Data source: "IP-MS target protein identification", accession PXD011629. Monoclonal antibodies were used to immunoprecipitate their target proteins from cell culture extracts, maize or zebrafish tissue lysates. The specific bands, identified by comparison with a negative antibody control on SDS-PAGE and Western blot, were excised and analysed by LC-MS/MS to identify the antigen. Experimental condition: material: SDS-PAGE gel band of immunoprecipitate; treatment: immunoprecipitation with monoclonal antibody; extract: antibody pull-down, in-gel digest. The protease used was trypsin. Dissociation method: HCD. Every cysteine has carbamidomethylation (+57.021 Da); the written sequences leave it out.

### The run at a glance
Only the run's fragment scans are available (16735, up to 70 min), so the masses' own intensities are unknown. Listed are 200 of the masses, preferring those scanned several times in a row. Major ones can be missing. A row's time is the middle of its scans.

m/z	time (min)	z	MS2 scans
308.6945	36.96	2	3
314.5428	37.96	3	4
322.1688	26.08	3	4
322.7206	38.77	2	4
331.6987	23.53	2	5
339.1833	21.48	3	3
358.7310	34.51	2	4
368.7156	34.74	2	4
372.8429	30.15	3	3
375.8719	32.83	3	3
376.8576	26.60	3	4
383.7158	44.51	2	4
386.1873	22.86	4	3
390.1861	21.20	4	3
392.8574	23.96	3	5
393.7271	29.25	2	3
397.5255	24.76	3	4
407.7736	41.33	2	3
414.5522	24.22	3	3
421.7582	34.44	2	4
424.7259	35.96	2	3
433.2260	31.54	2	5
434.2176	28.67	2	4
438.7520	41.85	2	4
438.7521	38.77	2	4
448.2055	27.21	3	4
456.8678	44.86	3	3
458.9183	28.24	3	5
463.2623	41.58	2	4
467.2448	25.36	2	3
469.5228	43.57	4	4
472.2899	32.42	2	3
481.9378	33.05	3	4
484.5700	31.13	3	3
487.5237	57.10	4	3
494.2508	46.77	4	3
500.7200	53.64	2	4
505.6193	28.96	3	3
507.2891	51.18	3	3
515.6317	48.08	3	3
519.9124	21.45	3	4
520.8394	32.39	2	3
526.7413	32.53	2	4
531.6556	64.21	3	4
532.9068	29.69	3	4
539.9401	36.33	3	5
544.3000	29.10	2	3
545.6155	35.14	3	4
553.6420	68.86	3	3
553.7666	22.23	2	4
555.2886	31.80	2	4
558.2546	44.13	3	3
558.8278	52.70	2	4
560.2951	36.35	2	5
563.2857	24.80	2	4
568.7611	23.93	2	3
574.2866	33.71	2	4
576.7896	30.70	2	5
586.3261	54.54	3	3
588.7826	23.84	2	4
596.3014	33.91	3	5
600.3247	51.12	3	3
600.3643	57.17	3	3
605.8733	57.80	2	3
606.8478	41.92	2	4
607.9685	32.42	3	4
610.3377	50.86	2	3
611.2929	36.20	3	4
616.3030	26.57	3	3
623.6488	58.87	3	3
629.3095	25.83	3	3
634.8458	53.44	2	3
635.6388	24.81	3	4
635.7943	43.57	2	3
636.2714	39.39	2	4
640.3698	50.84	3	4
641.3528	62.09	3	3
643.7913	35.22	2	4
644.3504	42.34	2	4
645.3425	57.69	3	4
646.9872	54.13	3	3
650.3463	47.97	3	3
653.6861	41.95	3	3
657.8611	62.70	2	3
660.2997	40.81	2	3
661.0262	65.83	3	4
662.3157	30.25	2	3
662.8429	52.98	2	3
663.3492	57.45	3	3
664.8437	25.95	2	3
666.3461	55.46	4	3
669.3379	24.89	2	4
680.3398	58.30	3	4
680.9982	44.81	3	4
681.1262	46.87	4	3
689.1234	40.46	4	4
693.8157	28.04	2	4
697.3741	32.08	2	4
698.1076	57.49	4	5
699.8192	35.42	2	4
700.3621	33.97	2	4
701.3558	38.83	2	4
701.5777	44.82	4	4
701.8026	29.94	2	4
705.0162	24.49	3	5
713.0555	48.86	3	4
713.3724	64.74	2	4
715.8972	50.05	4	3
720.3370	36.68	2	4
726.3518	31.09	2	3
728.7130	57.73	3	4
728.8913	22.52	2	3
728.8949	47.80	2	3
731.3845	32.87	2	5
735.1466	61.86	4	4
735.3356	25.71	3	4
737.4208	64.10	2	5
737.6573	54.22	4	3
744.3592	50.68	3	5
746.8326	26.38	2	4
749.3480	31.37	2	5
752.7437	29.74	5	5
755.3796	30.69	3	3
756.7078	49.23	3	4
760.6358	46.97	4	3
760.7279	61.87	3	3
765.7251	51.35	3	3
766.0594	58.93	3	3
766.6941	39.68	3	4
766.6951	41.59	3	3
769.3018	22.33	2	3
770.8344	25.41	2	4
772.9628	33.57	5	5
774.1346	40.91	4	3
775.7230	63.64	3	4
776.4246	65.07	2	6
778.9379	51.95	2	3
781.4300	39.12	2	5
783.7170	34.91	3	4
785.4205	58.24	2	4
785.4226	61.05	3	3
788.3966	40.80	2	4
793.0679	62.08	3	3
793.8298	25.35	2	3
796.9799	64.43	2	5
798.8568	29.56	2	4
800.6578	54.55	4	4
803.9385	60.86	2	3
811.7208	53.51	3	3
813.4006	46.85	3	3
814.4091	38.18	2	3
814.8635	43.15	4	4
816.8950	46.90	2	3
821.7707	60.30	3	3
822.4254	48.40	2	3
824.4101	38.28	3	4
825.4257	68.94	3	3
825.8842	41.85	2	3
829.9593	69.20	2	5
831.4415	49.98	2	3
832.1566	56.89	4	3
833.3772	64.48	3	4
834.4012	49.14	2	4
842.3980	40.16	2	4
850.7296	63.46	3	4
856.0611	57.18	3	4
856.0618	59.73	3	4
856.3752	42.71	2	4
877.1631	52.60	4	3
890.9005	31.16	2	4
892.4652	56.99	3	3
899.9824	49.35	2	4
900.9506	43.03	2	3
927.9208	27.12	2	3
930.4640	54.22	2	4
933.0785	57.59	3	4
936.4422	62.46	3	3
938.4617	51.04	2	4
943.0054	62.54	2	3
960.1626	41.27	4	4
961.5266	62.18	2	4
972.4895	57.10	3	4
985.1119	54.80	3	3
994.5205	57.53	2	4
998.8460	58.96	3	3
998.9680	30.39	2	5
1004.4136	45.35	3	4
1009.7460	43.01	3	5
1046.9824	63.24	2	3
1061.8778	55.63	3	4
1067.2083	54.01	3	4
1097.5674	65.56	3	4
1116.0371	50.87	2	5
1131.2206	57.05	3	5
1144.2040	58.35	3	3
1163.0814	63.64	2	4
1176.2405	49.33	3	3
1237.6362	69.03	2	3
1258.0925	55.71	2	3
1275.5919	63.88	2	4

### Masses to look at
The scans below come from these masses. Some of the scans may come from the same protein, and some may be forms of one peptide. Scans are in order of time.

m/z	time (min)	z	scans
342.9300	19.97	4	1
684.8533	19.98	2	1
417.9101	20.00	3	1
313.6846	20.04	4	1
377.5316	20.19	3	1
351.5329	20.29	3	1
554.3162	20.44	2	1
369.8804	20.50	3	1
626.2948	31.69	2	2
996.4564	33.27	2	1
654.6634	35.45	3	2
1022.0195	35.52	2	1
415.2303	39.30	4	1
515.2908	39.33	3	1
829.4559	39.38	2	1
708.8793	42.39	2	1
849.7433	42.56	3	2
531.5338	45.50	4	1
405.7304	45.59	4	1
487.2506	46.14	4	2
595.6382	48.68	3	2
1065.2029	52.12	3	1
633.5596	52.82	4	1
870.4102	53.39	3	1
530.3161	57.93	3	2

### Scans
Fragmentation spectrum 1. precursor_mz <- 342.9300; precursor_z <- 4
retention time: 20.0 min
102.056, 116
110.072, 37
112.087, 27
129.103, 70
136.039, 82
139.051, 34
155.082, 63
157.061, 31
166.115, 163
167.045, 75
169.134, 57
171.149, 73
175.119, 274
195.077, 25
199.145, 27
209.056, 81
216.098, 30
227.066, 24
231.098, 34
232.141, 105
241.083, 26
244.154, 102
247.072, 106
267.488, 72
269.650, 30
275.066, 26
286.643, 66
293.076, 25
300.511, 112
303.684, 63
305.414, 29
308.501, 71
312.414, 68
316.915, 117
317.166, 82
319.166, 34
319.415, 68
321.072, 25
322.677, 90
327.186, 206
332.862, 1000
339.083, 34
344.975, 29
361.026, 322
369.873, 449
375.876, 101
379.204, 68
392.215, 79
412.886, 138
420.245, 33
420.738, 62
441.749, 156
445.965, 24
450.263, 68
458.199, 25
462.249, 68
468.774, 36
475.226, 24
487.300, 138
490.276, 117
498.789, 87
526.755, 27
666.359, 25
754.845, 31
First choice: NEEPVRSPERR, probability 99%
Fragment annotation: 102.056 [immonium E], 112.087 [immonium R-NH3], 166.115 [y2^2], 175.119 [y1], 216.098 [a2], 227.066 [b2-NH3], 267.488 [y6^3], 300.511 [y7^3], 322.677 [y5^2], 332.862 [y8^3], 375.876 [y9^3], 392.215 [y6-NH3^2], 441.749 [y7-NH3^2], 450.263 [y7^2], 490.276 [y8-NH3^2], 498.789 [y8^2], 666.359 [int(PVRSPE)]

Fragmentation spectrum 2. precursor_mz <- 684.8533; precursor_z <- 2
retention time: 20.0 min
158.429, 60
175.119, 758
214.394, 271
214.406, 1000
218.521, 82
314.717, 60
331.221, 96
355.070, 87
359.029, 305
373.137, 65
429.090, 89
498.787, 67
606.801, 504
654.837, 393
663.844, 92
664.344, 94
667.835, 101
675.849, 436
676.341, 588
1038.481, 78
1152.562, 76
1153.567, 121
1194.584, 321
First choice: NEEPVRSPERR, probability 90%
Fragment annotation: 175.119 [y1], 331.221 [y2], 373.137 [b3], 498.787 [y8^2], 675.849 [p-H2O^2], 676.341 [p-NH3^2], 1038.481 [b9], 1194.584 [b10]

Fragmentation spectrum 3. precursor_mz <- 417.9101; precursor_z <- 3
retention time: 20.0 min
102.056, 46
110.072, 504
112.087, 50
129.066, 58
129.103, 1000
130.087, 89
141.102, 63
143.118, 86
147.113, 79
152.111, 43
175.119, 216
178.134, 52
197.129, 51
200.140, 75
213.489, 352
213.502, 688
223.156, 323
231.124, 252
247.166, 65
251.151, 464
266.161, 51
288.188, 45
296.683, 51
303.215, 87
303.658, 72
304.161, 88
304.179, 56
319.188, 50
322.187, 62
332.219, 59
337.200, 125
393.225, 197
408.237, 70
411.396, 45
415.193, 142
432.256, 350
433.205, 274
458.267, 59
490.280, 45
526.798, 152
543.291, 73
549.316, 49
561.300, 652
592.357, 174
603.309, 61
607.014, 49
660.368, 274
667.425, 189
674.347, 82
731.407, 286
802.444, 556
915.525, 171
First choice: AKHLAAVEERK, probability 99%
Fragment annotation: 102.056 [immonium E], 110.072 [immonium H], 112.087 [immonium R-NH3], 129.103 [y1-H2O], 130.087 [y1-NH3], 147.113 [y1], 152.111 [y2^2], 200.140 [b2], 223.156 [int(HL-CO)], 251.151 [int(HL)], 266.161 [int(KH)], 296.683 [b6^2], 303.215 [y2], 319.188 [b3-H2O], 322.187 [int(HLA)], 337.200 [b3], 393.225 [int(HLAA)], 415.193 [int(EER)], 432.256 [y3], 458.267 [y8^2], 526.798 [y9^2], 543.291 [y4-H2O], 561.300 [y4], 592.357 [b6], 660.368 [y5], 731.407 [y6], 802.444 [y7], 915.525 [y8]

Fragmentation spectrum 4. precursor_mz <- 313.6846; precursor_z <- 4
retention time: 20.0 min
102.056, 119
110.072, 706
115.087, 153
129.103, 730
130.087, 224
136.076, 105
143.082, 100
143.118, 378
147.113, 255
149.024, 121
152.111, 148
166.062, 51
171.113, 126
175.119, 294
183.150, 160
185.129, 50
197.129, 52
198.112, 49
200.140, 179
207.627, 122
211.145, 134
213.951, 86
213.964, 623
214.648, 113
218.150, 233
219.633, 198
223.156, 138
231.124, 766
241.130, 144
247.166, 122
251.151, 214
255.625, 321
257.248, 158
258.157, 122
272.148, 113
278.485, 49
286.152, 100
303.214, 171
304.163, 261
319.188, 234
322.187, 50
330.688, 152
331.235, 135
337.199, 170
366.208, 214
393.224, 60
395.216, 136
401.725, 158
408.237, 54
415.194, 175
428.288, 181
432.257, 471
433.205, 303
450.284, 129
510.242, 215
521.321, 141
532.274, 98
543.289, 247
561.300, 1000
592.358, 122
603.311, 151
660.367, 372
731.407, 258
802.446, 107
The same neutral mass as scan 3, in a different charge state and at about the same time. Shared peaks include scan 3's y1, y2, y2^2, y3, y4, y5, y6 and y7.
First choice: AKHLAAVEERK, probability 99%
Fragment annotation: 102.056 [immonium E], 110.072 [immonium H], 115.087 [int(AA-CO)], 129.103 [y1-H2O], 130.087 [y1-NH3], 143.082 [int(AA)], 143.118 [int(AV-CO)], 147.113 [y1], 152.111 [y2^2], 171.113 [int(AV)], 185.129 [int(LA)], 200.140 [b2], 207.627 [y3-H2O^2], 223.156 [int(HL-CO)], 251.151 [int(HL)], 258.157 [int(ER-CO)], 272.148 [y4-H2O^2], 286.152 [int(ER)], 303.214 [y2], 319.188 [b3-H2O], 322.187 [int(HLA)], 330.688 [y5^2], 337.199 [b3], 366.208 [y6^2], 393.224 [int(HLAA)], 401.725 [y7^2], 415.194 [int(EER)], 432.257 [y3], 450.284 [b4], 521.321 [b5], 543.289 [y4-H2O], 561.300 [y4], 592.358 [b6], 660.367 [y5], 731.407 [y6], 802.446 [y7]

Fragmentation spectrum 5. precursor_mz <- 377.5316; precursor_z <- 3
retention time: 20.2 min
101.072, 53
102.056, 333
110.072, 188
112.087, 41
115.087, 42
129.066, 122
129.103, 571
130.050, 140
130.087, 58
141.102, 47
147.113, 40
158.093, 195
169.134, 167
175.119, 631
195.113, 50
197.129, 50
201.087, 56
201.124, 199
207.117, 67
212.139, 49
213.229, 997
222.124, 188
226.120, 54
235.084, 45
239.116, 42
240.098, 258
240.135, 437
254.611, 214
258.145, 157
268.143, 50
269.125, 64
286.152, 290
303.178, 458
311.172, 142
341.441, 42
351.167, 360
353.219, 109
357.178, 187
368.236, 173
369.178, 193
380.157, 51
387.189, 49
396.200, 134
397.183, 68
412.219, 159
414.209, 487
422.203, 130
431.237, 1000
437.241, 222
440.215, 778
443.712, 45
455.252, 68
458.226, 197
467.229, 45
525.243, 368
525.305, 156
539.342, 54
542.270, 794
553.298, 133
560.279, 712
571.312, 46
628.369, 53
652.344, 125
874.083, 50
First choice: EKEALEQQR, probability 99%
Fragment annotation: 101.072 [immonium Q], 102.056 [a1], 112.087 [immonium R-NH3], 158.093 [y1-NH3], 175.119 [y1], 201.087 [int(EA)], 240.135 [b2-H2O], 258.145 [b2], 286.152 [y2-NH3], 303.178 [y2], 369.178 [b3-H2O], 387.189 [b3], 414.209 [y3-NH3], 431.237 [y3], 440.215 [b4-H2O], 458.226 [b4], 542.270 [y4-H2O], 553.298 [b5-H2O], 560.279 [y4], 571.312 [b5]

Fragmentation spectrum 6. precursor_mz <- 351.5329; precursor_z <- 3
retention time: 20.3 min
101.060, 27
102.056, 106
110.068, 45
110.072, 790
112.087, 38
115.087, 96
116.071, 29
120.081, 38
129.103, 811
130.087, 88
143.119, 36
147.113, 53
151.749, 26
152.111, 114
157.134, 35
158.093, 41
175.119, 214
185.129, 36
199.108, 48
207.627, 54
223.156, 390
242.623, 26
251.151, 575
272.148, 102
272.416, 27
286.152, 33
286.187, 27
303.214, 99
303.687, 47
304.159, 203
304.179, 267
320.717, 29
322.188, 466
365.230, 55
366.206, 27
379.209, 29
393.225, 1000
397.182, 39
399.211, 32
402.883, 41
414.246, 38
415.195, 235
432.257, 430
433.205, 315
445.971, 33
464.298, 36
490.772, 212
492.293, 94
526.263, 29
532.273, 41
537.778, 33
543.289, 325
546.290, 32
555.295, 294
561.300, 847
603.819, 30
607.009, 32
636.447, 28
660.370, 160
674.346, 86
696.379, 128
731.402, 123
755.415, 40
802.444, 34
Relative to scan 3, this peptide measures about 199.13 Da lighter. Recurring here: scan 3's y1, y2, y2^2, y3, y4, y5, y6 and y7. Moved by the same mass: scan 3's b6 to 393.225 (b4 here).
First choice: HLAAVEERK, probability 99%
Fragment annotation: 102.056 [immonium E], 110.072 [immonium H], 112.087 [immonium R-NH3], 129.103 [y1-H2O], 130.087 [y1-NH3], 147.113 [y1], 152.111 [y2^2], 157.134 [int(LA-CO)], 185.129 [int(LA)], 207.627 [y3-H2O^2], 223.156 [a2], 251.151 [b2], 272.148 [y4-H2O^2], 286.152 [int(ER)], 286.187 [y2-NH3], 303.214 [y2], 304.179 [b3-H2O], 322.188 [b3], 365.230 [a4], 366.206 [y6^2], 393.225 [b4], 397.182 [int(EER-H2O)], 414.246 [y3-H2O], 415.195 [int(EER)], 432.257 [y3], 464.298 [a5], 492.293 [b5], 543.289 [y4-H2O], 561.300 [y4], 660.370 [y5], 731.402 [y6], 802.444 [y7]

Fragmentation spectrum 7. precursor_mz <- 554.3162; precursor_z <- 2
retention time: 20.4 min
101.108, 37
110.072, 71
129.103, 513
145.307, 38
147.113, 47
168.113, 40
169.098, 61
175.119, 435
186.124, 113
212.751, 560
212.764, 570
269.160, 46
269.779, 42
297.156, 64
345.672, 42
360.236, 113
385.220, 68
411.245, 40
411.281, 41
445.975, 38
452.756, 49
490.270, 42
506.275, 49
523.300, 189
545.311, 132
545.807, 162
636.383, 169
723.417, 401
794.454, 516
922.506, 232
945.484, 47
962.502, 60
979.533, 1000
First choice: KGQASLYGKR, probability 99%
Fragment annotation: 101.108 [a1], 168.113 [b2-H2O], 169.098 [b2-NH3], 175.119 [y1], 186.124 [b2], 297.156 [b3-NH3], 360.236 [y3], 385.220 [b4], 452.756 [y8-H2O^2], 490.270 [y9^2], 506.275 [y4-NH3], 523.300 [y4], 545.311 [p-H2O^2], 545.807 [p-NH3^2], 636.383 [y5], 723.417 [y6], 794.454 [y7], 922.506 [y8], 962.502 [y9-NH3], 979.533 [y9]

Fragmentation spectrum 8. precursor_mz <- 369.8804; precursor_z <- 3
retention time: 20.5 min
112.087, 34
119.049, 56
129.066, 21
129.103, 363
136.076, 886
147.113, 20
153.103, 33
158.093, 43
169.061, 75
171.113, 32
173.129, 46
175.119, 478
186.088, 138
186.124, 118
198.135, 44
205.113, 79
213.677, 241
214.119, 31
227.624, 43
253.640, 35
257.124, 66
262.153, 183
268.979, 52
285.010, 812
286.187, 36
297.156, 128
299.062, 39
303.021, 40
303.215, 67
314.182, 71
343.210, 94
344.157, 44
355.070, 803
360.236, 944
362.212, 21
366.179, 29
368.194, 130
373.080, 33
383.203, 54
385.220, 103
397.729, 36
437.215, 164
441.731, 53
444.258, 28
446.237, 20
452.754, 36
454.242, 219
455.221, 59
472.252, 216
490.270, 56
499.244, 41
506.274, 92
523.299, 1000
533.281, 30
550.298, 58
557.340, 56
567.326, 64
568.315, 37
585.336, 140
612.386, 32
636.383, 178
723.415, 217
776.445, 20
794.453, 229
The same neutral mass as scan 7, in a different charge state and at about the same time. Shared peaks include scan 7's b4, y1, y3, y4, y5, y6, y7 and y9^2.
First choice: KGQASLYGKR, probability 99%
Fragment annotation: 112.087 [immonium R-NH3], 136.076 [immonium Y], 158.093 [y1-NH3], 175.119 [y1], 186.088 [int(GQ)], 186.124 [b2], 227.624 [b5-H2O^2], 253.640 [y4-NH3^2], 257.124 [int(GQA)], 262.153 [y4^2], 286.187 [a3], 297.156 [b3-NH3], 303.215 [y2], 314.182 [b3], 343.210 [y3-NH3], 344.157 [int(GQAS)], 360.236 [y3], 362.212 [y6^2], 368.194 [b4-NH3], 385.220 [b4], 397.729 [y7^2], 444.258 [a5], 452.754 [y8-H2O^2], 454.242 [b5-H2O], 455.221 [b5-NH3], 472.252 [b5], 490.270 [y9^2], 506.274 [y4-NH3], 523.299 [y4], 557.340 [a6], 567.326 [b6-H2O], 568.315 [b6-NH3], 585.336 [b6], 636.383 [y5], 723.415 [y6], 776.445 [y7-H2O], 794.453 [y7]

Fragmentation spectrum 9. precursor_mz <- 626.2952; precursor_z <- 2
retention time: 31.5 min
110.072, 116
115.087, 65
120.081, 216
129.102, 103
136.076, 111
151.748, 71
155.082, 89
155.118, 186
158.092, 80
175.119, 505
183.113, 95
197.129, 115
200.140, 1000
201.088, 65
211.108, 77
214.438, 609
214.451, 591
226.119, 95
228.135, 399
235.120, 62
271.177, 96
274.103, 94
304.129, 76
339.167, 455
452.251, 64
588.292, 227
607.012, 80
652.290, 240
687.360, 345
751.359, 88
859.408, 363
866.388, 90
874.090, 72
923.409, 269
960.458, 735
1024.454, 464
First choice: NLTGDVCAVM[+15.9949]R, probability 99%
Fragment annotation: 158.092 [y1-NH3], 175.119 [y1], 200.140 [a2], 211.108 [b2-NH3], 228.135 [b2], 274.103 [int(TGD)], 588.292 [y5-CH4SO], 652.290 [y5], 687.360 [y6-CH4SO], 751.359 [y6], 859.408 [y8-CH4SO], 866.388 [y7], 923.409 [y8], 960.458 [y9-CH4SO], 1024.454 [y9]

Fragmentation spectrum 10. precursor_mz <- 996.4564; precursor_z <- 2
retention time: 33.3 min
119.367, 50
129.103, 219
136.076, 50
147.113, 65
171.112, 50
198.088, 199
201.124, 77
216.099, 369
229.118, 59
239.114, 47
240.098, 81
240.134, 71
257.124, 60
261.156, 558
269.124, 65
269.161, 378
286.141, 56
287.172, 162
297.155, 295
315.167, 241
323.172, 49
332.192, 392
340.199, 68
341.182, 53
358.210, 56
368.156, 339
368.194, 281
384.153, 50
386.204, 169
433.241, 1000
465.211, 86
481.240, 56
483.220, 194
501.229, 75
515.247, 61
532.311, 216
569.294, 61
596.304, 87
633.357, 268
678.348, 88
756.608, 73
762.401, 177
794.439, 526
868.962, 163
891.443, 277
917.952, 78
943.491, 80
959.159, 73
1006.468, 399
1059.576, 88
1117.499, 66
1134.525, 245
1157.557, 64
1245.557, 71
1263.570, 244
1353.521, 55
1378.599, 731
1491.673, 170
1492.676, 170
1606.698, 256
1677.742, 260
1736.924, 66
First choice: GGTVADLDEQDEETVTAGGK, probability 99%
Fragment annotation: 129.103 [y1-H2O], 147.113 [y1], 171.112 [int(VA)], 198.088 [b3-H2O], 201.124 [int(TV)], 216.099 [b3], 229.118 [int(DL)], 261.156 [y3], 286.141 [int(VAD)], 287.172 [a4], 297.155 [b4-H2O], 315.167 [b4], 332.192 [y4], 358.210 [a5], 368.194 [b5-H2O], 386.204 [b5], 433.241 [y5], 483.220 [b6-H2O], 501.229 [b6], 532.311 [y6], 596.304 [b7-H2O], 633.357 [y7], 762.401 [y8], 891.443 [y9], 1006.468 [y10], 1117.499 [y11-NH3], 1134.525 [y11], 1245.557 [y12-H2O], 1263.570 [y12], 1378.599 [y13], 1491.673 [y14], 1492.676 [y14+i], 1606.698 [y15], 1677.742 [y16]

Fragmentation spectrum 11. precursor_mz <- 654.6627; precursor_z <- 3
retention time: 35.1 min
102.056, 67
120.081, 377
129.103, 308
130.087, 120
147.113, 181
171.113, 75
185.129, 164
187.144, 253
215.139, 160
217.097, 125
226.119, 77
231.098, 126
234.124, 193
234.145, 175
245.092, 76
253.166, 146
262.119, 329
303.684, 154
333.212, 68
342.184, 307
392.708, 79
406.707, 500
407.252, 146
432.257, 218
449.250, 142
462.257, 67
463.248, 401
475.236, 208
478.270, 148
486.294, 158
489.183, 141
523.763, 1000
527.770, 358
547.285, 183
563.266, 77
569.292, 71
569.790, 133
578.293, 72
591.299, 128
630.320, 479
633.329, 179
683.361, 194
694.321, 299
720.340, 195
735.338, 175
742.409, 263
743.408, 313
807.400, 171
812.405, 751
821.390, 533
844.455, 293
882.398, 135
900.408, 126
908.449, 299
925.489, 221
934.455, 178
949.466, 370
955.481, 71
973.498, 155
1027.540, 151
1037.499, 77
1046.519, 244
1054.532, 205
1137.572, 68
First choice: LRHFEELETIM[+15.9949]DREK, probability 99%
Fragment annotation: 102.056 [immonium E], 120.081 [immonium F], 129.103 [y1-H2O], 130.087 [y1-NH3], 147.113 [y1], 253.166 [b2-NH3], 342.184 [b5^2], 406.707 [b6^2], 407.252 [b3], 432.257 [y3], 463.248 [b7^2], 527.770 [b8^2], 547.285 [y4], 569.292 [b9-H2O^2], 578.293 [b9^2], 630.320 [y5-CH4SO], 633.329 [p-CH4SO^3], 683.361 [b5], 694.321 [y5], 743.408 [y6-CH4SO], 807.400 [y6], 812.405 [b6], 844.455 [y7-CH4SO], 908.449 [y7], 925.489 [b7], 973.498 [y8-CH4SO], 1037.499 [y8], 1054.532 [b8], 1137.572 [b9-H2O]

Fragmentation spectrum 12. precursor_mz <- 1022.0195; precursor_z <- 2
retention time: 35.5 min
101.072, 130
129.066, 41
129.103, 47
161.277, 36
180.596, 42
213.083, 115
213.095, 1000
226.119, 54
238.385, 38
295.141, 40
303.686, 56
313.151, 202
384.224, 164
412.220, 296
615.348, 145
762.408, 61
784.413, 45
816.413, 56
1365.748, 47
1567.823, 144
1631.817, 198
First choice: SPQVPAAQQM[+15.9949]LNFPEKNK, probability 60%; or anything else, probability 40%
Fragment annotation: 101.072 [immonium Q], 129.103 [y1-H2O], 295.141 [b3-H2O], 313.151 [b3], 384.224 [a4], 412.220 [b4], 615.348 [y5], 762.408 [y6], 784.413 [y14-CH4SO^2], 816.413 [y14^2], 1567.823 [y14-CH4SO], 1631.817 [y14]

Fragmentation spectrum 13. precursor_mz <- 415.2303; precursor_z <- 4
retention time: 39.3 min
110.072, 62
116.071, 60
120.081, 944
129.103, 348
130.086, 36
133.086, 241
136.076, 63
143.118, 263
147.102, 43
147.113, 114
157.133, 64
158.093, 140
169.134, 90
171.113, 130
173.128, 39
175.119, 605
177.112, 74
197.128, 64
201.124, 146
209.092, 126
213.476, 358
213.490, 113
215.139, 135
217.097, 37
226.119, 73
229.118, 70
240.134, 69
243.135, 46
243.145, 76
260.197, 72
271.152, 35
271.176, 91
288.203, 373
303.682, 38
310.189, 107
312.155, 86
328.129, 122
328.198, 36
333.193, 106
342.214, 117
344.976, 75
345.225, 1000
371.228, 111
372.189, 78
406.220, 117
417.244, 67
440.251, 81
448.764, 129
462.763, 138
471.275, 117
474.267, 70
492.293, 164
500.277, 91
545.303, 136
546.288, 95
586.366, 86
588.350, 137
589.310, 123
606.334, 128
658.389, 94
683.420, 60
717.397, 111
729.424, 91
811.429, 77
First choice: NKEKPVDLQNFGLR, probability 99%
Fragment annotation: 120.081 [immonium F], 143.118 [int(GL-CO)], 158.093 [y1-NH3], 169.134 [int(PV-CO)], 171.113 [int(GL)], 175.119 [y1], 197.128 [int(PV)], 201.124 [int(DL-CO)], 226.119 [b2-NH3], 229.118 [int(DL)], 243.145 [b2], 271.152 [b7^3], 271.176 [y2-NH3], 288.203 [y2], 312.155 [int(PVD)], 328.198 [y3-NH3], 345.225 [y3], 372.189 [b3], 406.220 [b7^2], 440.251 [int(KPVD)], 462.763 [b8^2], 492.293 [y4], 589.310 [y5-NH3], 606.334 [y5], 811.429 [b7]

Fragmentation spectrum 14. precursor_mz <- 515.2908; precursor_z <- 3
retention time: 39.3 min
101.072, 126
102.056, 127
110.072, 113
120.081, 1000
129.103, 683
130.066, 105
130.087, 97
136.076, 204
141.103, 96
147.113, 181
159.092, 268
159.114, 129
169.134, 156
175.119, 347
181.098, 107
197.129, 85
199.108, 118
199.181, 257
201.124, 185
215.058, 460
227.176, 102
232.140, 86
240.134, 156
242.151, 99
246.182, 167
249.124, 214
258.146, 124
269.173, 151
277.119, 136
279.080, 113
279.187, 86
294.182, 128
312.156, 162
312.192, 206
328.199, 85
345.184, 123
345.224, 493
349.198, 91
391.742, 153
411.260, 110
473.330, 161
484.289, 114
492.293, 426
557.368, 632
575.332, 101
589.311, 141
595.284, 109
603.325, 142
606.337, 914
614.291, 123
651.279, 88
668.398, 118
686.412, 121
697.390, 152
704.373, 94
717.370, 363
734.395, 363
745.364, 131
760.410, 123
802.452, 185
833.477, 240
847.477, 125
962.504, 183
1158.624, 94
Relative to scan 13, the neutral mass is about 114.04 Da lighter. The peaks in common include scan 13's y1, y3, y4 and y5. Shifted by that mass, divided by the ion's charge: that scan's b3 to 258.146 (b2 here), b7 to 697.390 (b6 here), b7^2 to 349.198 (b6^2 here).
First choice: KEKPVDLQNFGLR, probability 99%
Fragment annotation: 101.072 [immonium Q], 102.056 [immonium E], 120.081 [immonium F], 175.119 [y1], 240.134 [b2-H2O], 242.151 [b4^2], 258.146 [b2], 312.156 [int(PVD)], 328.199 [y3-NH3], 345.224 [y3], 349.198 [b6^2], 492.293 [y4], 589.311 [y5-NH3], 606.337 [y5], 697.390 [b6], 717.370 [y6-NH3], 734.395 [y6], 847.477 [y7], 962.504 [y8], 1158.624 [y10]

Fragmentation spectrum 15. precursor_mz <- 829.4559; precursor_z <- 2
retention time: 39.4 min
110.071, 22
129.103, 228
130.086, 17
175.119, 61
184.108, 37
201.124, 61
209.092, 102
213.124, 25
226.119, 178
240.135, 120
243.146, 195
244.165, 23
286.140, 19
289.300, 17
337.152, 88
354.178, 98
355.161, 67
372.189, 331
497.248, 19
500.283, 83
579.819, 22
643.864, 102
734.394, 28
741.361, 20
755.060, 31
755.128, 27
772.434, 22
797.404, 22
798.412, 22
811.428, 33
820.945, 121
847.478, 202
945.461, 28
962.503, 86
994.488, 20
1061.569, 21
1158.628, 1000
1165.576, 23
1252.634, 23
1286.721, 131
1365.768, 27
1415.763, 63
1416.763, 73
Same neutral mass as scan 13, in a different charge state and at about the same time. Recurring here: scan 13's b2, b3, b7 and y1.
First choice: NKEKPVDLQNFGLR, probability 99%
Fragment annotation: 175.119 [y1], 226.119 [b2-NH3], 243.146 [b2], 354.178 [b3-H2O], 355.161 [b3-NH3], 372.189 [b3], 500.283 [b4], 579.819 [y10^2], 643.864 [y11^2], 734.394 [y6], 772.434 [y13^2], 811.428 [b7], 820.945 [p-NH3^2], 847.478 [y7], 962.503 [y8], 1061.569 [y9], 1158.628 [y10], 1286.721 [y11], 1415.763 [y12], 1416.763 [y12+i]

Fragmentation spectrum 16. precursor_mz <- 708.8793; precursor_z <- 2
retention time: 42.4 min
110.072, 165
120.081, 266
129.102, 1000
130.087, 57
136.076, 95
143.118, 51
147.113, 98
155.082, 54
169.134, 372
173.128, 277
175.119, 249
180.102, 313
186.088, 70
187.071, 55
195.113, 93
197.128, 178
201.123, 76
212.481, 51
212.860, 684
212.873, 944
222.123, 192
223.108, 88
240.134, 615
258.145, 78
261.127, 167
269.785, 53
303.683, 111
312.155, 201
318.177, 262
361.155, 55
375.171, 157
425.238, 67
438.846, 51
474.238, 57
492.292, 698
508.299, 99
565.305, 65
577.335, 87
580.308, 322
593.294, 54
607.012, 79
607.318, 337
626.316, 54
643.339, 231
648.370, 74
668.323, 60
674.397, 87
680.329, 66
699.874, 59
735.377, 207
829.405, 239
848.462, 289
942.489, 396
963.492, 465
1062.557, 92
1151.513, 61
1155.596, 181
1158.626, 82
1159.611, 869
First choice: EKPVDLQN[+0.9840]FGLR, probability 99%
Fragment annotation: 120.081 [immonium F], 175.119 [y1], 240.134 [b2-H2O], 258.145 [b2], 312.155 [int(PVD)], 425.238 [int(PVDL)], 492.292 [y4], 580.308 [y10^2], 607.318 [y5], 668.323 [int(PVDLQN[+0.9840])], 699.874 [p-H2O^2], 735.377 [y6], 848.462 [y7], 963.492 [y8], 1062.557 [y9], 1159.611 [y10]

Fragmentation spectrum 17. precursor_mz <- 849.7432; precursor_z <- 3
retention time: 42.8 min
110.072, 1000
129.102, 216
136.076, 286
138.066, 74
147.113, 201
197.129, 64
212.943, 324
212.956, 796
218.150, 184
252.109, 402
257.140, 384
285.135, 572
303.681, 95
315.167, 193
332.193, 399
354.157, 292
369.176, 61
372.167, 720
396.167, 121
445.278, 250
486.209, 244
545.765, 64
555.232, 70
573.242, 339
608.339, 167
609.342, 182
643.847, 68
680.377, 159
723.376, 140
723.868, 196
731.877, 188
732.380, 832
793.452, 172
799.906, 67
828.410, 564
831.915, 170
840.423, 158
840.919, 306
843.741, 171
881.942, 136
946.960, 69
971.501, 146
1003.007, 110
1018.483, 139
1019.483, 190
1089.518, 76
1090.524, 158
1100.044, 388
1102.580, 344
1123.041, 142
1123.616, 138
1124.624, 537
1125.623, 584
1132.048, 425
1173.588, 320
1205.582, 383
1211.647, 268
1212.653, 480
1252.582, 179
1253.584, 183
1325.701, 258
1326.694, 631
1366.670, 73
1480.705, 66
First choice: HFEELETIM[+15.9949]DREKEALEQQR, probability 90%
Fragment annotation: 110.072 [immonium H], 257.140 [a2], 285.135 [b2], 396.167 [b3-H2O], 643.847 [y10^2], 828.410 [p-CH4SO^3], 843.741 [p-H2O^3], 881.942 [y14^2], 1003.007 [y16^2], 1100.044 [y18-CH4SO^2], 1132.048 [y18^2], 1173.588 [y19-CH4SO^2], 1205.582 [y19^2]
Apparently also in the isolation window: AYHNSPAYLAYINAK (2+), giving 147.113 [y1], 218.150 [y2], 332.193 [y3], 372.167 [b3], 445.278 [y4], 486.209 [b4], 573.242 [b5], 608.339 [y5], 1123.616 [y10]

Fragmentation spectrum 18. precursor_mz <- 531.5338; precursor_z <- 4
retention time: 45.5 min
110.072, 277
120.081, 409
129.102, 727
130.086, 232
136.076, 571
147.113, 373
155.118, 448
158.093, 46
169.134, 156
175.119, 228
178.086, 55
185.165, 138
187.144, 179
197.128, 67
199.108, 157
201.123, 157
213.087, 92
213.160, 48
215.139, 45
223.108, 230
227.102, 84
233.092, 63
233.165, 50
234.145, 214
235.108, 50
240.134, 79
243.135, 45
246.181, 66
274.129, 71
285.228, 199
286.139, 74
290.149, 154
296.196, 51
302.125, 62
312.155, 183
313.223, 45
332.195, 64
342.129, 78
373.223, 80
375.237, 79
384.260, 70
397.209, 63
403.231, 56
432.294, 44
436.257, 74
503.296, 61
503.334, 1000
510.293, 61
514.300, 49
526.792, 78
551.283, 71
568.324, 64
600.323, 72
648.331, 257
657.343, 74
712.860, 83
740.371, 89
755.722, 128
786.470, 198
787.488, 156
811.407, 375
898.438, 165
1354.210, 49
First choice: EKPVDLQNFGLRTDIYSK, probability 90%
Fragment annotation: 120.081 [immonium F], 129.102 [y1-H2O], 130.086 [y1-NH3], 136.076 [immonium Y], 147.113 [y1], 199.108 [y3^2], 234.145 [y2], 240.134 [b2-H2O], 312.155 [int(PVD)], 397.209 [y3], 436.257 [b4-H2O], 510.293 [y4], 526.792 [y9^2], 551.283 [b5-H2O], 600.323 [y10^2], 657.343 [y11^2], 712.860 [y12-NH3^2]

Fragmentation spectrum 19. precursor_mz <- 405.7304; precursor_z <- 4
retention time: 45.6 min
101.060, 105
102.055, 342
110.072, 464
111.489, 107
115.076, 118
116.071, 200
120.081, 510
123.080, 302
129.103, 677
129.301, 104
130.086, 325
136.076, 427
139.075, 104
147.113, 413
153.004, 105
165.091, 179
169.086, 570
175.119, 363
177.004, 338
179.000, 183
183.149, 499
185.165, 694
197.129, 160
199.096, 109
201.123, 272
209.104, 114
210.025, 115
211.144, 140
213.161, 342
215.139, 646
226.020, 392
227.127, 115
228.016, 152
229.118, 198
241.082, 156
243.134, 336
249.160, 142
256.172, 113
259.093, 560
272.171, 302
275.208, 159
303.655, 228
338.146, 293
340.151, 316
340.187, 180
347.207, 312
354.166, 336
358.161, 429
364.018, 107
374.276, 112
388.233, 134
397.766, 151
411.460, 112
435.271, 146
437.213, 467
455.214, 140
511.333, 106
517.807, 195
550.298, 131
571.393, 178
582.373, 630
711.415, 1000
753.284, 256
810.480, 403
First choice: EEVPLELVEAHVKK, probability 99%
Fragment annotation: 102.055 [a1], 110.072 [immonium H], 129.103 [y1-H2O], 130.086 [y1-NH3], 147.113 [y1], 241.082 [b2-H2O], 256.172 [y4^2], 259.093 [b2], 275.208 [y2], 338.146 [int(EAH)], 340.151 [b3-H2O], 340.187 [int(PLE)], 347.207 [y6-H2O^2], 358.161 [b3], 374.276 [y3], 437.213 [int(VEAH)], 455.214 [b4], 511.333 [y4], 517.807 [y9-H2O^2], 582.373 [y5], 711.415 [y6], 810.480 [y7]

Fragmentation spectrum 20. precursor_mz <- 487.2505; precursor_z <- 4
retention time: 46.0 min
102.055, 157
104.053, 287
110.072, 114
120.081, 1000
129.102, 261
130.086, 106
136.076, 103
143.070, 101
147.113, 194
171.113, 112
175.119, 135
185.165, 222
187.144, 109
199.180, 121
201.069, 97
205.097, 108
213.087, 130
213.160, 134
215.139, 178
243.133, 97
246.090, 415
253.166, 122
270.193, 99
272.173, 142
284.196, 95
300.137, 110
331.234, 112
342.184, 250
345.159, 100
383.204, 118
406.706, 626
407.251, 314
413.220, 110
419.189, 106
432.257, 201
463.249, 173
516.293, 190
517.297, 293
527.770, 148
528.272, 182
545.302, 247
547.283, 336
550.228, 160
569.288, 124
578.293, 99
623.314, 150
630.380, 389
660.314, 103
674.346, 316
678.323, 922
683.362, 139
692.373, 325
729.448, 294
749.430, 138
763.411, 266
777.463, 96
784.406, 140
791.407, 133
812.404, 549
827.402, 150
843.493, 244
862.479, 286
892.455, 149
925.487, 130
Compared with scan 11, this peptide measures about 15.99 Da lighter. Recurring here: scan 11's b6^2, b7, b7^2, b8^2, b9^2, y1, y3 and y4. Moved by the same mass: scan 11's y5 to 678.323, y6 to 791.407, y7 to 892.455.
First choice: LRHFEELETIMDREK, probability 99%
Fragment annotation: 102.055 [immonium E], 104.053 [immonium M], 110.072 [immonium H], 120.081 [immonium F], 129.102 [y1-H2O], 130.086 [y1-NH3], 147.113 [y1], 187.144 [int(TI-CO)], 215.139 [int(TI)], 243.133 [int(EL)], 253.166 [b2-NH3], 270.193 [b2], 342.184 [b5^2], 406.706 [b6^2], 407.251 [b3], 432.257 [y3], 463.249 [b7^2], 527.770 [b8^2], 528.272 [b8^2+i], 547.283 [y4], 569.288 [b9-H2O^2], 578.293 [b9^2], 623.314 [y10-H2O^2], 660.314 [y5-H2O], 678.323 [y5], 683.362 [b5], 784.406 [a6], 791.407 [y6], 812.404 [b6], 827.402 [b13-NH3^2], 892.455 [y7], 925.487 [b7]

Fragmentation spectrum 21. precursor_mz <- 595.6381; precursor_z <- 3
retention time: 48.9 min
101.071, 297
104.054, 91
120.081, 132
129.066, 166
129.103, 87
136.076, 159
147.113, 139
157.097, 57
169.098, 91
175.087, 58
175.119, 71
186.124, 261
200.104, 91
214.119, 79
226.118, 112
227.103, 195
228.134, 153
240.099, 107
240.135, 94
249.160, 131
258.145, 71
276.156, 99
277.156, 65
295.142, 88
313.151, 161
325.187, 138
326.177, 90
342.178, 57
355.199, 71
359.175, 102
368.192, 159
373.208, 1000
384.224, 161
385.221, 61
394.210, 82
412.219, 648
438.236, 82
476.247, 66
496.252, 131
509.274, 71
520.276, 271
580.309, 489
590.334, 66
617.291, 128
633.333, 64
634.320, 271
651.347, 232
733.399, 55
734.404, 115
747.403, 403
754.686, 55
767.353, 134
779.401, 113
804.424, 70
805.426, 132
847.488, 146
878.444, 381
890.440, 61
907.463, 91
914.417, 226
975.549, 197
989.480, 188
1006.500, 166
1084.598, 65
First choice: SPQVPAAQQMLNFPEK, probability 98%
Fragment annotation: 101.071 [immonium Q], 104.054 [immonium M], 120.081 [immonium F], 129.103 [y1-H2O], 147.113 [y1], 157.097 [a2], 169.098 [int(PA)], 200.104 [int(AQ)], 226.118 [int(PQ)], 227.103 [int(PE)], 228.134 [int(QV)], 240.135 [int(PAA)], 258.145 [y2-H2O], 276.156 [y2], 295.142 [b3-H2O], 313.151 [b3], 325.187 [int(PQV)], 355.199 [y3-H2O], 359.175 [int(MLN)], 368.192 [int(PAAQ)], 373.208 [y3], 384.224 [a4], 394.210 [b4-H2O], 412.219 [b4], 496.252 [int(PAAQQ)], 509.274 [b5], 520.276 [y4], 580.309 [b6], 617.291 [y5-NH3], 633.333 [b7-H2O], 634.320 [y5], 651.347 [b7], 747.403 [y6], 779.401 [b8], 878.444 [y7], 890.440 [b9-NH3], 907.463 [b9], 989.480 [y8-NH3], 1006.500 [y8]

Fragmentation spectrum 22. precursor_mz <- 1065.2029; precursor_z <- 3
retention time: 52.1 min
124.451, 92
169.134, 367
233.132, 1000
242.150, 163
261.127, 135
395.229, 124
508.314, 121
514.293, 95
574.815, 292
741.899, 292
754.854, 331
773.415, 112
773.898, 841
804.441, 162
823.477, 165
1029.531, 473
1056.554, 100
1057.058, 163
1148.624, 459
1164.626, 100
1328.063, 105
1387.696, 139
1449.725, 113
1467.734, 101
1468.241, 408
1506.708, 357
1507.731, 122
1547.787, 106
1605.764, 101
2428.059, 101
First choice: M[+15.9949]IPTVAANIHPSGSGPTPPGM[+15.9949]PPMPGNILGPR, probability 60%; or anything else, probability 40%
Fragment annotation: 233.132 [a2], 242.150 [int(VAA)], 261.127 [b2], 395.229 [b4-CH4SO], 574.815 [y11^2], 823.477 [y8], 1148.624 [y11], 1449.725 [b15]

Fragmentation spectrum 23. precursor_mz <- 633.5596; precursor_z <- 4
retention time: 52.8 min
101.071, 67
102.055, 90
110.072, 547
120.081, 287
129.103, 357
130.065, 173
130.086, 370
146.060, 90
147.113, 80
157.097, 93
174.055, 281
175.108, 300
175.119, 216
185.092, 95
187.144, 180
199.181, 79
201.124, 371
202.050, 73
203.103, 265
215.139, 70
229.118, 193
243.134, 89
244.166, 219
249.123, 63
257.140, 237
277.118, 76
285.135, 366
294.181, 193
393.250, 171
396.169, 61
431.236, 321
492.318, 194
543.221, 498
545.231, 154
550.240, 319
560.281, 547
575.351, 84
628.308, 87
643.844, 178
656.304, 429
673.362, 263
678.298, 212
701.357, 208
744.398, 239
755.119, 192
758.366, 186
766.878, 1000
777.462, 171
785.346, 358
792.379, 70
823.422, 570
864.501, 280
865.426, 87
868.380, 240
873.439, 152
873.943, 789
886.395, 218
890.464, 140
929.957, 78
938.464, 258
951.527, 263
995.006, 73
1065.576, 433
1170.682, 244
Compared with scan 17, the neutral mass is about 16.00 Da lighter. The peaks in common include scan 17's b2 and y10^2. Moved by the same mass, divided by the ion's charge: scan 17's y14^2 to 873.943, y16^2 to 995.006.
First choice: HFEELETIMDREKEALEQQR, probability 99%
Fragment annotation: 101.071 [immonium Q], 102.055 [immonium E], 110.072 [immonium H], 120.081 [immonium F], 175.119 [y1], 187.144 [int(TI-CO)], 215.139 [int(TI)], 243.134 [int(EL)], 249.123 [int(FE-CO)], 257.140 [a2], 277.118 [int(FE)], 285.135 [b2], 396.169 [b3-H2O], 431.236 [y3], 543.221 [b4], 560.281 [y4], 628.308 [a5], 643.844 [y10^2], 656.304 [b5], 673.362 [y5], 701.357 [y11^2], 744.398 [y6], 758.366 [y12-NH3^2], 766.878 [y12^2], 785.346 [b6], 823.422 [y13^2], 865.426 [y14-NH3^2], 868.380 [b7-H2O], 873.439 [y7], 873.943 [y14^2], 886.395 [b7], 929.957 [y15-NH3^2], 938.464 [y15^2], 995.006 [y16^2]
Apparently also in the isolation window: TTNSSWVVVFK (2+), giving 147.113 [y1], 203.103 [b2], 294.181 [y2], 393.250 [y3], 492.318 [y4], 777.462 [y6], 864.501 [y7], 951.527 [y8], 1065.576 [y9]

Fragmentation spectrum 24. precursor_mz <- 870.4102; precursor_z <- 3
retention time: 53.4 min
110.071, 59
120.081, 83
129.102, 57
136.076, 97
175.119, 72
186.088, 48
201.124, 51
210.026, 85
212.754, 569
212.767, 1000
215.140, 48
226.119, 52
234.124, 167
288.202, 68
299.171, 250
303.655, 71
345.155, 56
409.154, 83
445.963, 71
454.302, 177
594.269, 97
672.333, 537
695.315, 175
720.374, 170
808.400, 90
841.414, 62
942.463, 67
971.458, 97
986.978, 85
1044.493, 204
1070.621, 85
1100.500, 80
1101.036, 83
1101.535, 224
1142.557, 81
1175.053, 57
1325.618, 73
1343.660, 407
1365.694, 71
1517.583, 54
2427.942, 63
First choice: NFM[+15.9949]IDTYRLNPQEYLTSTACR, probability 99%
Fragment annotation: 120.081 [immonium F], 136.076 [immonium Y], 175.119 [y1], 234.124 [a2], 345.155 [b3-CH4SO], 409.154 [b3], 594.269 [y5], 695.315 [y6], 808.400 [y7], 971.458 [y8], 986.978 [y16^2], 1044.493 [y17^2], 1100.500 [y9], 1101.036 [y18^2], 1325.618 [y11]

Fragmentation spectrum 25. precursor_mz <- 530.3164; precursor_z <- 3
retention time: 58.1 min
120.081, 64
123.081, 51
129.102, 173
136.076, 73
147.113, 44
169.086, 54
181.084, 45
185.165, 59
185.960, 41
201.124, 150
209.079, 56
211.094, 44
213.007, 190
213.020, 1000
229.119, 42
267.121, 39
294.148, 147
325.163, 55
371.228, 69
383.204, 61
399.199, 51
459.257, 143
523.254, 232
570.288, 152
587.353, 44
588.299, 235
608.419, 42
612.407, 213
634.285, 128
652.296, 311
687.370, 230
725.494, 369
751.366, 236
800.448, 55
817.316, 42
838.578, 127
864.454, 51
First choice: IKSLVALLVETQM[+15.9949]K, probability 99%
Fragment annotation: 129.102 [y1-H2O], 147.113 [y1], 294.148 [y2], 371.228 [int(SLVA)], 459.257 [y4-CH4SO], 523.254 [y4], 588.299 [y5-CH4SO], 612.407 [b6], 634.285 [y5-H2O], 652.296 [y5], 687.370 [y6-CH4SO], 725.494 [b7], 751.366 [y6], 800.448 [y7-CH4SO], 838.578 [b8], 864.454 [y7]

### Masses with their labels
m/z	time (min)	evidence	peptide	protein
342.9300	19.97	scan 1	NEEPVRSPERR	SMARCC1
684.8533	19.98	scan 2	NEEPVRSPERR	SMARCC1
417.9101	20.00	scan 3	AKHLAAVEERK	SMARCC1 (or a close relative)
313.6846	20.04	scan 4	AKHLAAVEERK	SMARCC1 (or a close relative)
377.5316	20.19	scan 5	EKEALEQQR	SMARCC1
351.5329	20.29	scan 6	HLAAVEERK	SMARCC1 (or a close relative)
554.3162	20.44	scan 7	KGQASLYGKR	SMARCC1
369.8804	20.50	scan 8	KGQASLYGKR	SMARCC1
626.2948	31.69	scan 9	NLTGDVCAVM[+15.9949]R	SMARCC1
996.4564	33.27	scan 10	GGTVADLDEQDEETVTAGGK	SMARCC1
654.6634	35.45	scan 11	LRHFEELETIM[+15.9949]DREK	SMARCC1
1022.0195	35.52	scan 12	SPQVPAAQQM[+15.9949]LNFPEKNK (uncertain)	SMARCC1, if the peptide is right
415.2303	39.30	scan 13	NKEKPVDLQNFGLR	SMARCC1
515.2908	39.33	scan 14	KEKPVDLQNFGLR	SMARCC1
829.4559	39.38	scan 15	NKEKPVDLQNFGLR	SMARCC1
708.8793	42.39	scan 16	EKPVDLQN[+0.9840]FGLR	SMARCC1
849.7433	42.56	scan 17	HFEELETIM[+15.9949]DREKEALEQQR	SMARCC1
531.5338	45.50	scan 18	EKPVDLQNFGLRTDIYSK	SMARCC1
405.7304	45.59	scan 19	EEVPLELVEAHVKK	SMARCC1
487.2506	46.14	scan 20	LRHFEELETIMDREK	SMARCC1
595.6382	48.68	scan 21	SPQVPAAQQMLNFPEK	SMARCC1
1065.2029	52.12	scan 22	M[+15.9949]IPTVAANIHPSGSGPTPPGM[+15.9949]PPMPGNILGPR (uncertain)	SMARCC1, if the peptide is right
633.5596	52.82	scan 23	HFEELETIMDREKEALEQQR	SMARCC1
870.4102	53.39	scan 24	NFM[+15.9949]IDTYRLNPQEYLTSTACR	SMARCC1 (or a close relative)
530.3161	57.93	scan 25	IKSLVALLVETQM[+15.9949]K	SMARCC1 (or a close relative)

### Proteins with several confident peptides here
- Scans 1, 2, 3, 4, 5, 6, 7, 8, 9, 10, 11, 13, 14, 15, 16, 17, 18, 19, 20, 21, 23, 24 and 25: 17 peptides of SWI/SNF complex subunit SMARCC1 (SMARCC1, Q92922, Homo sapiens). These scans cover residues 304-314, 346-355, 402-421, 492-512, 514-524, 573-608, 727-740, 881-905 and 911-932 of its 1105 residues. 4 of the peptides could also come from a close relative. Scans 12 and 22 may belong here too.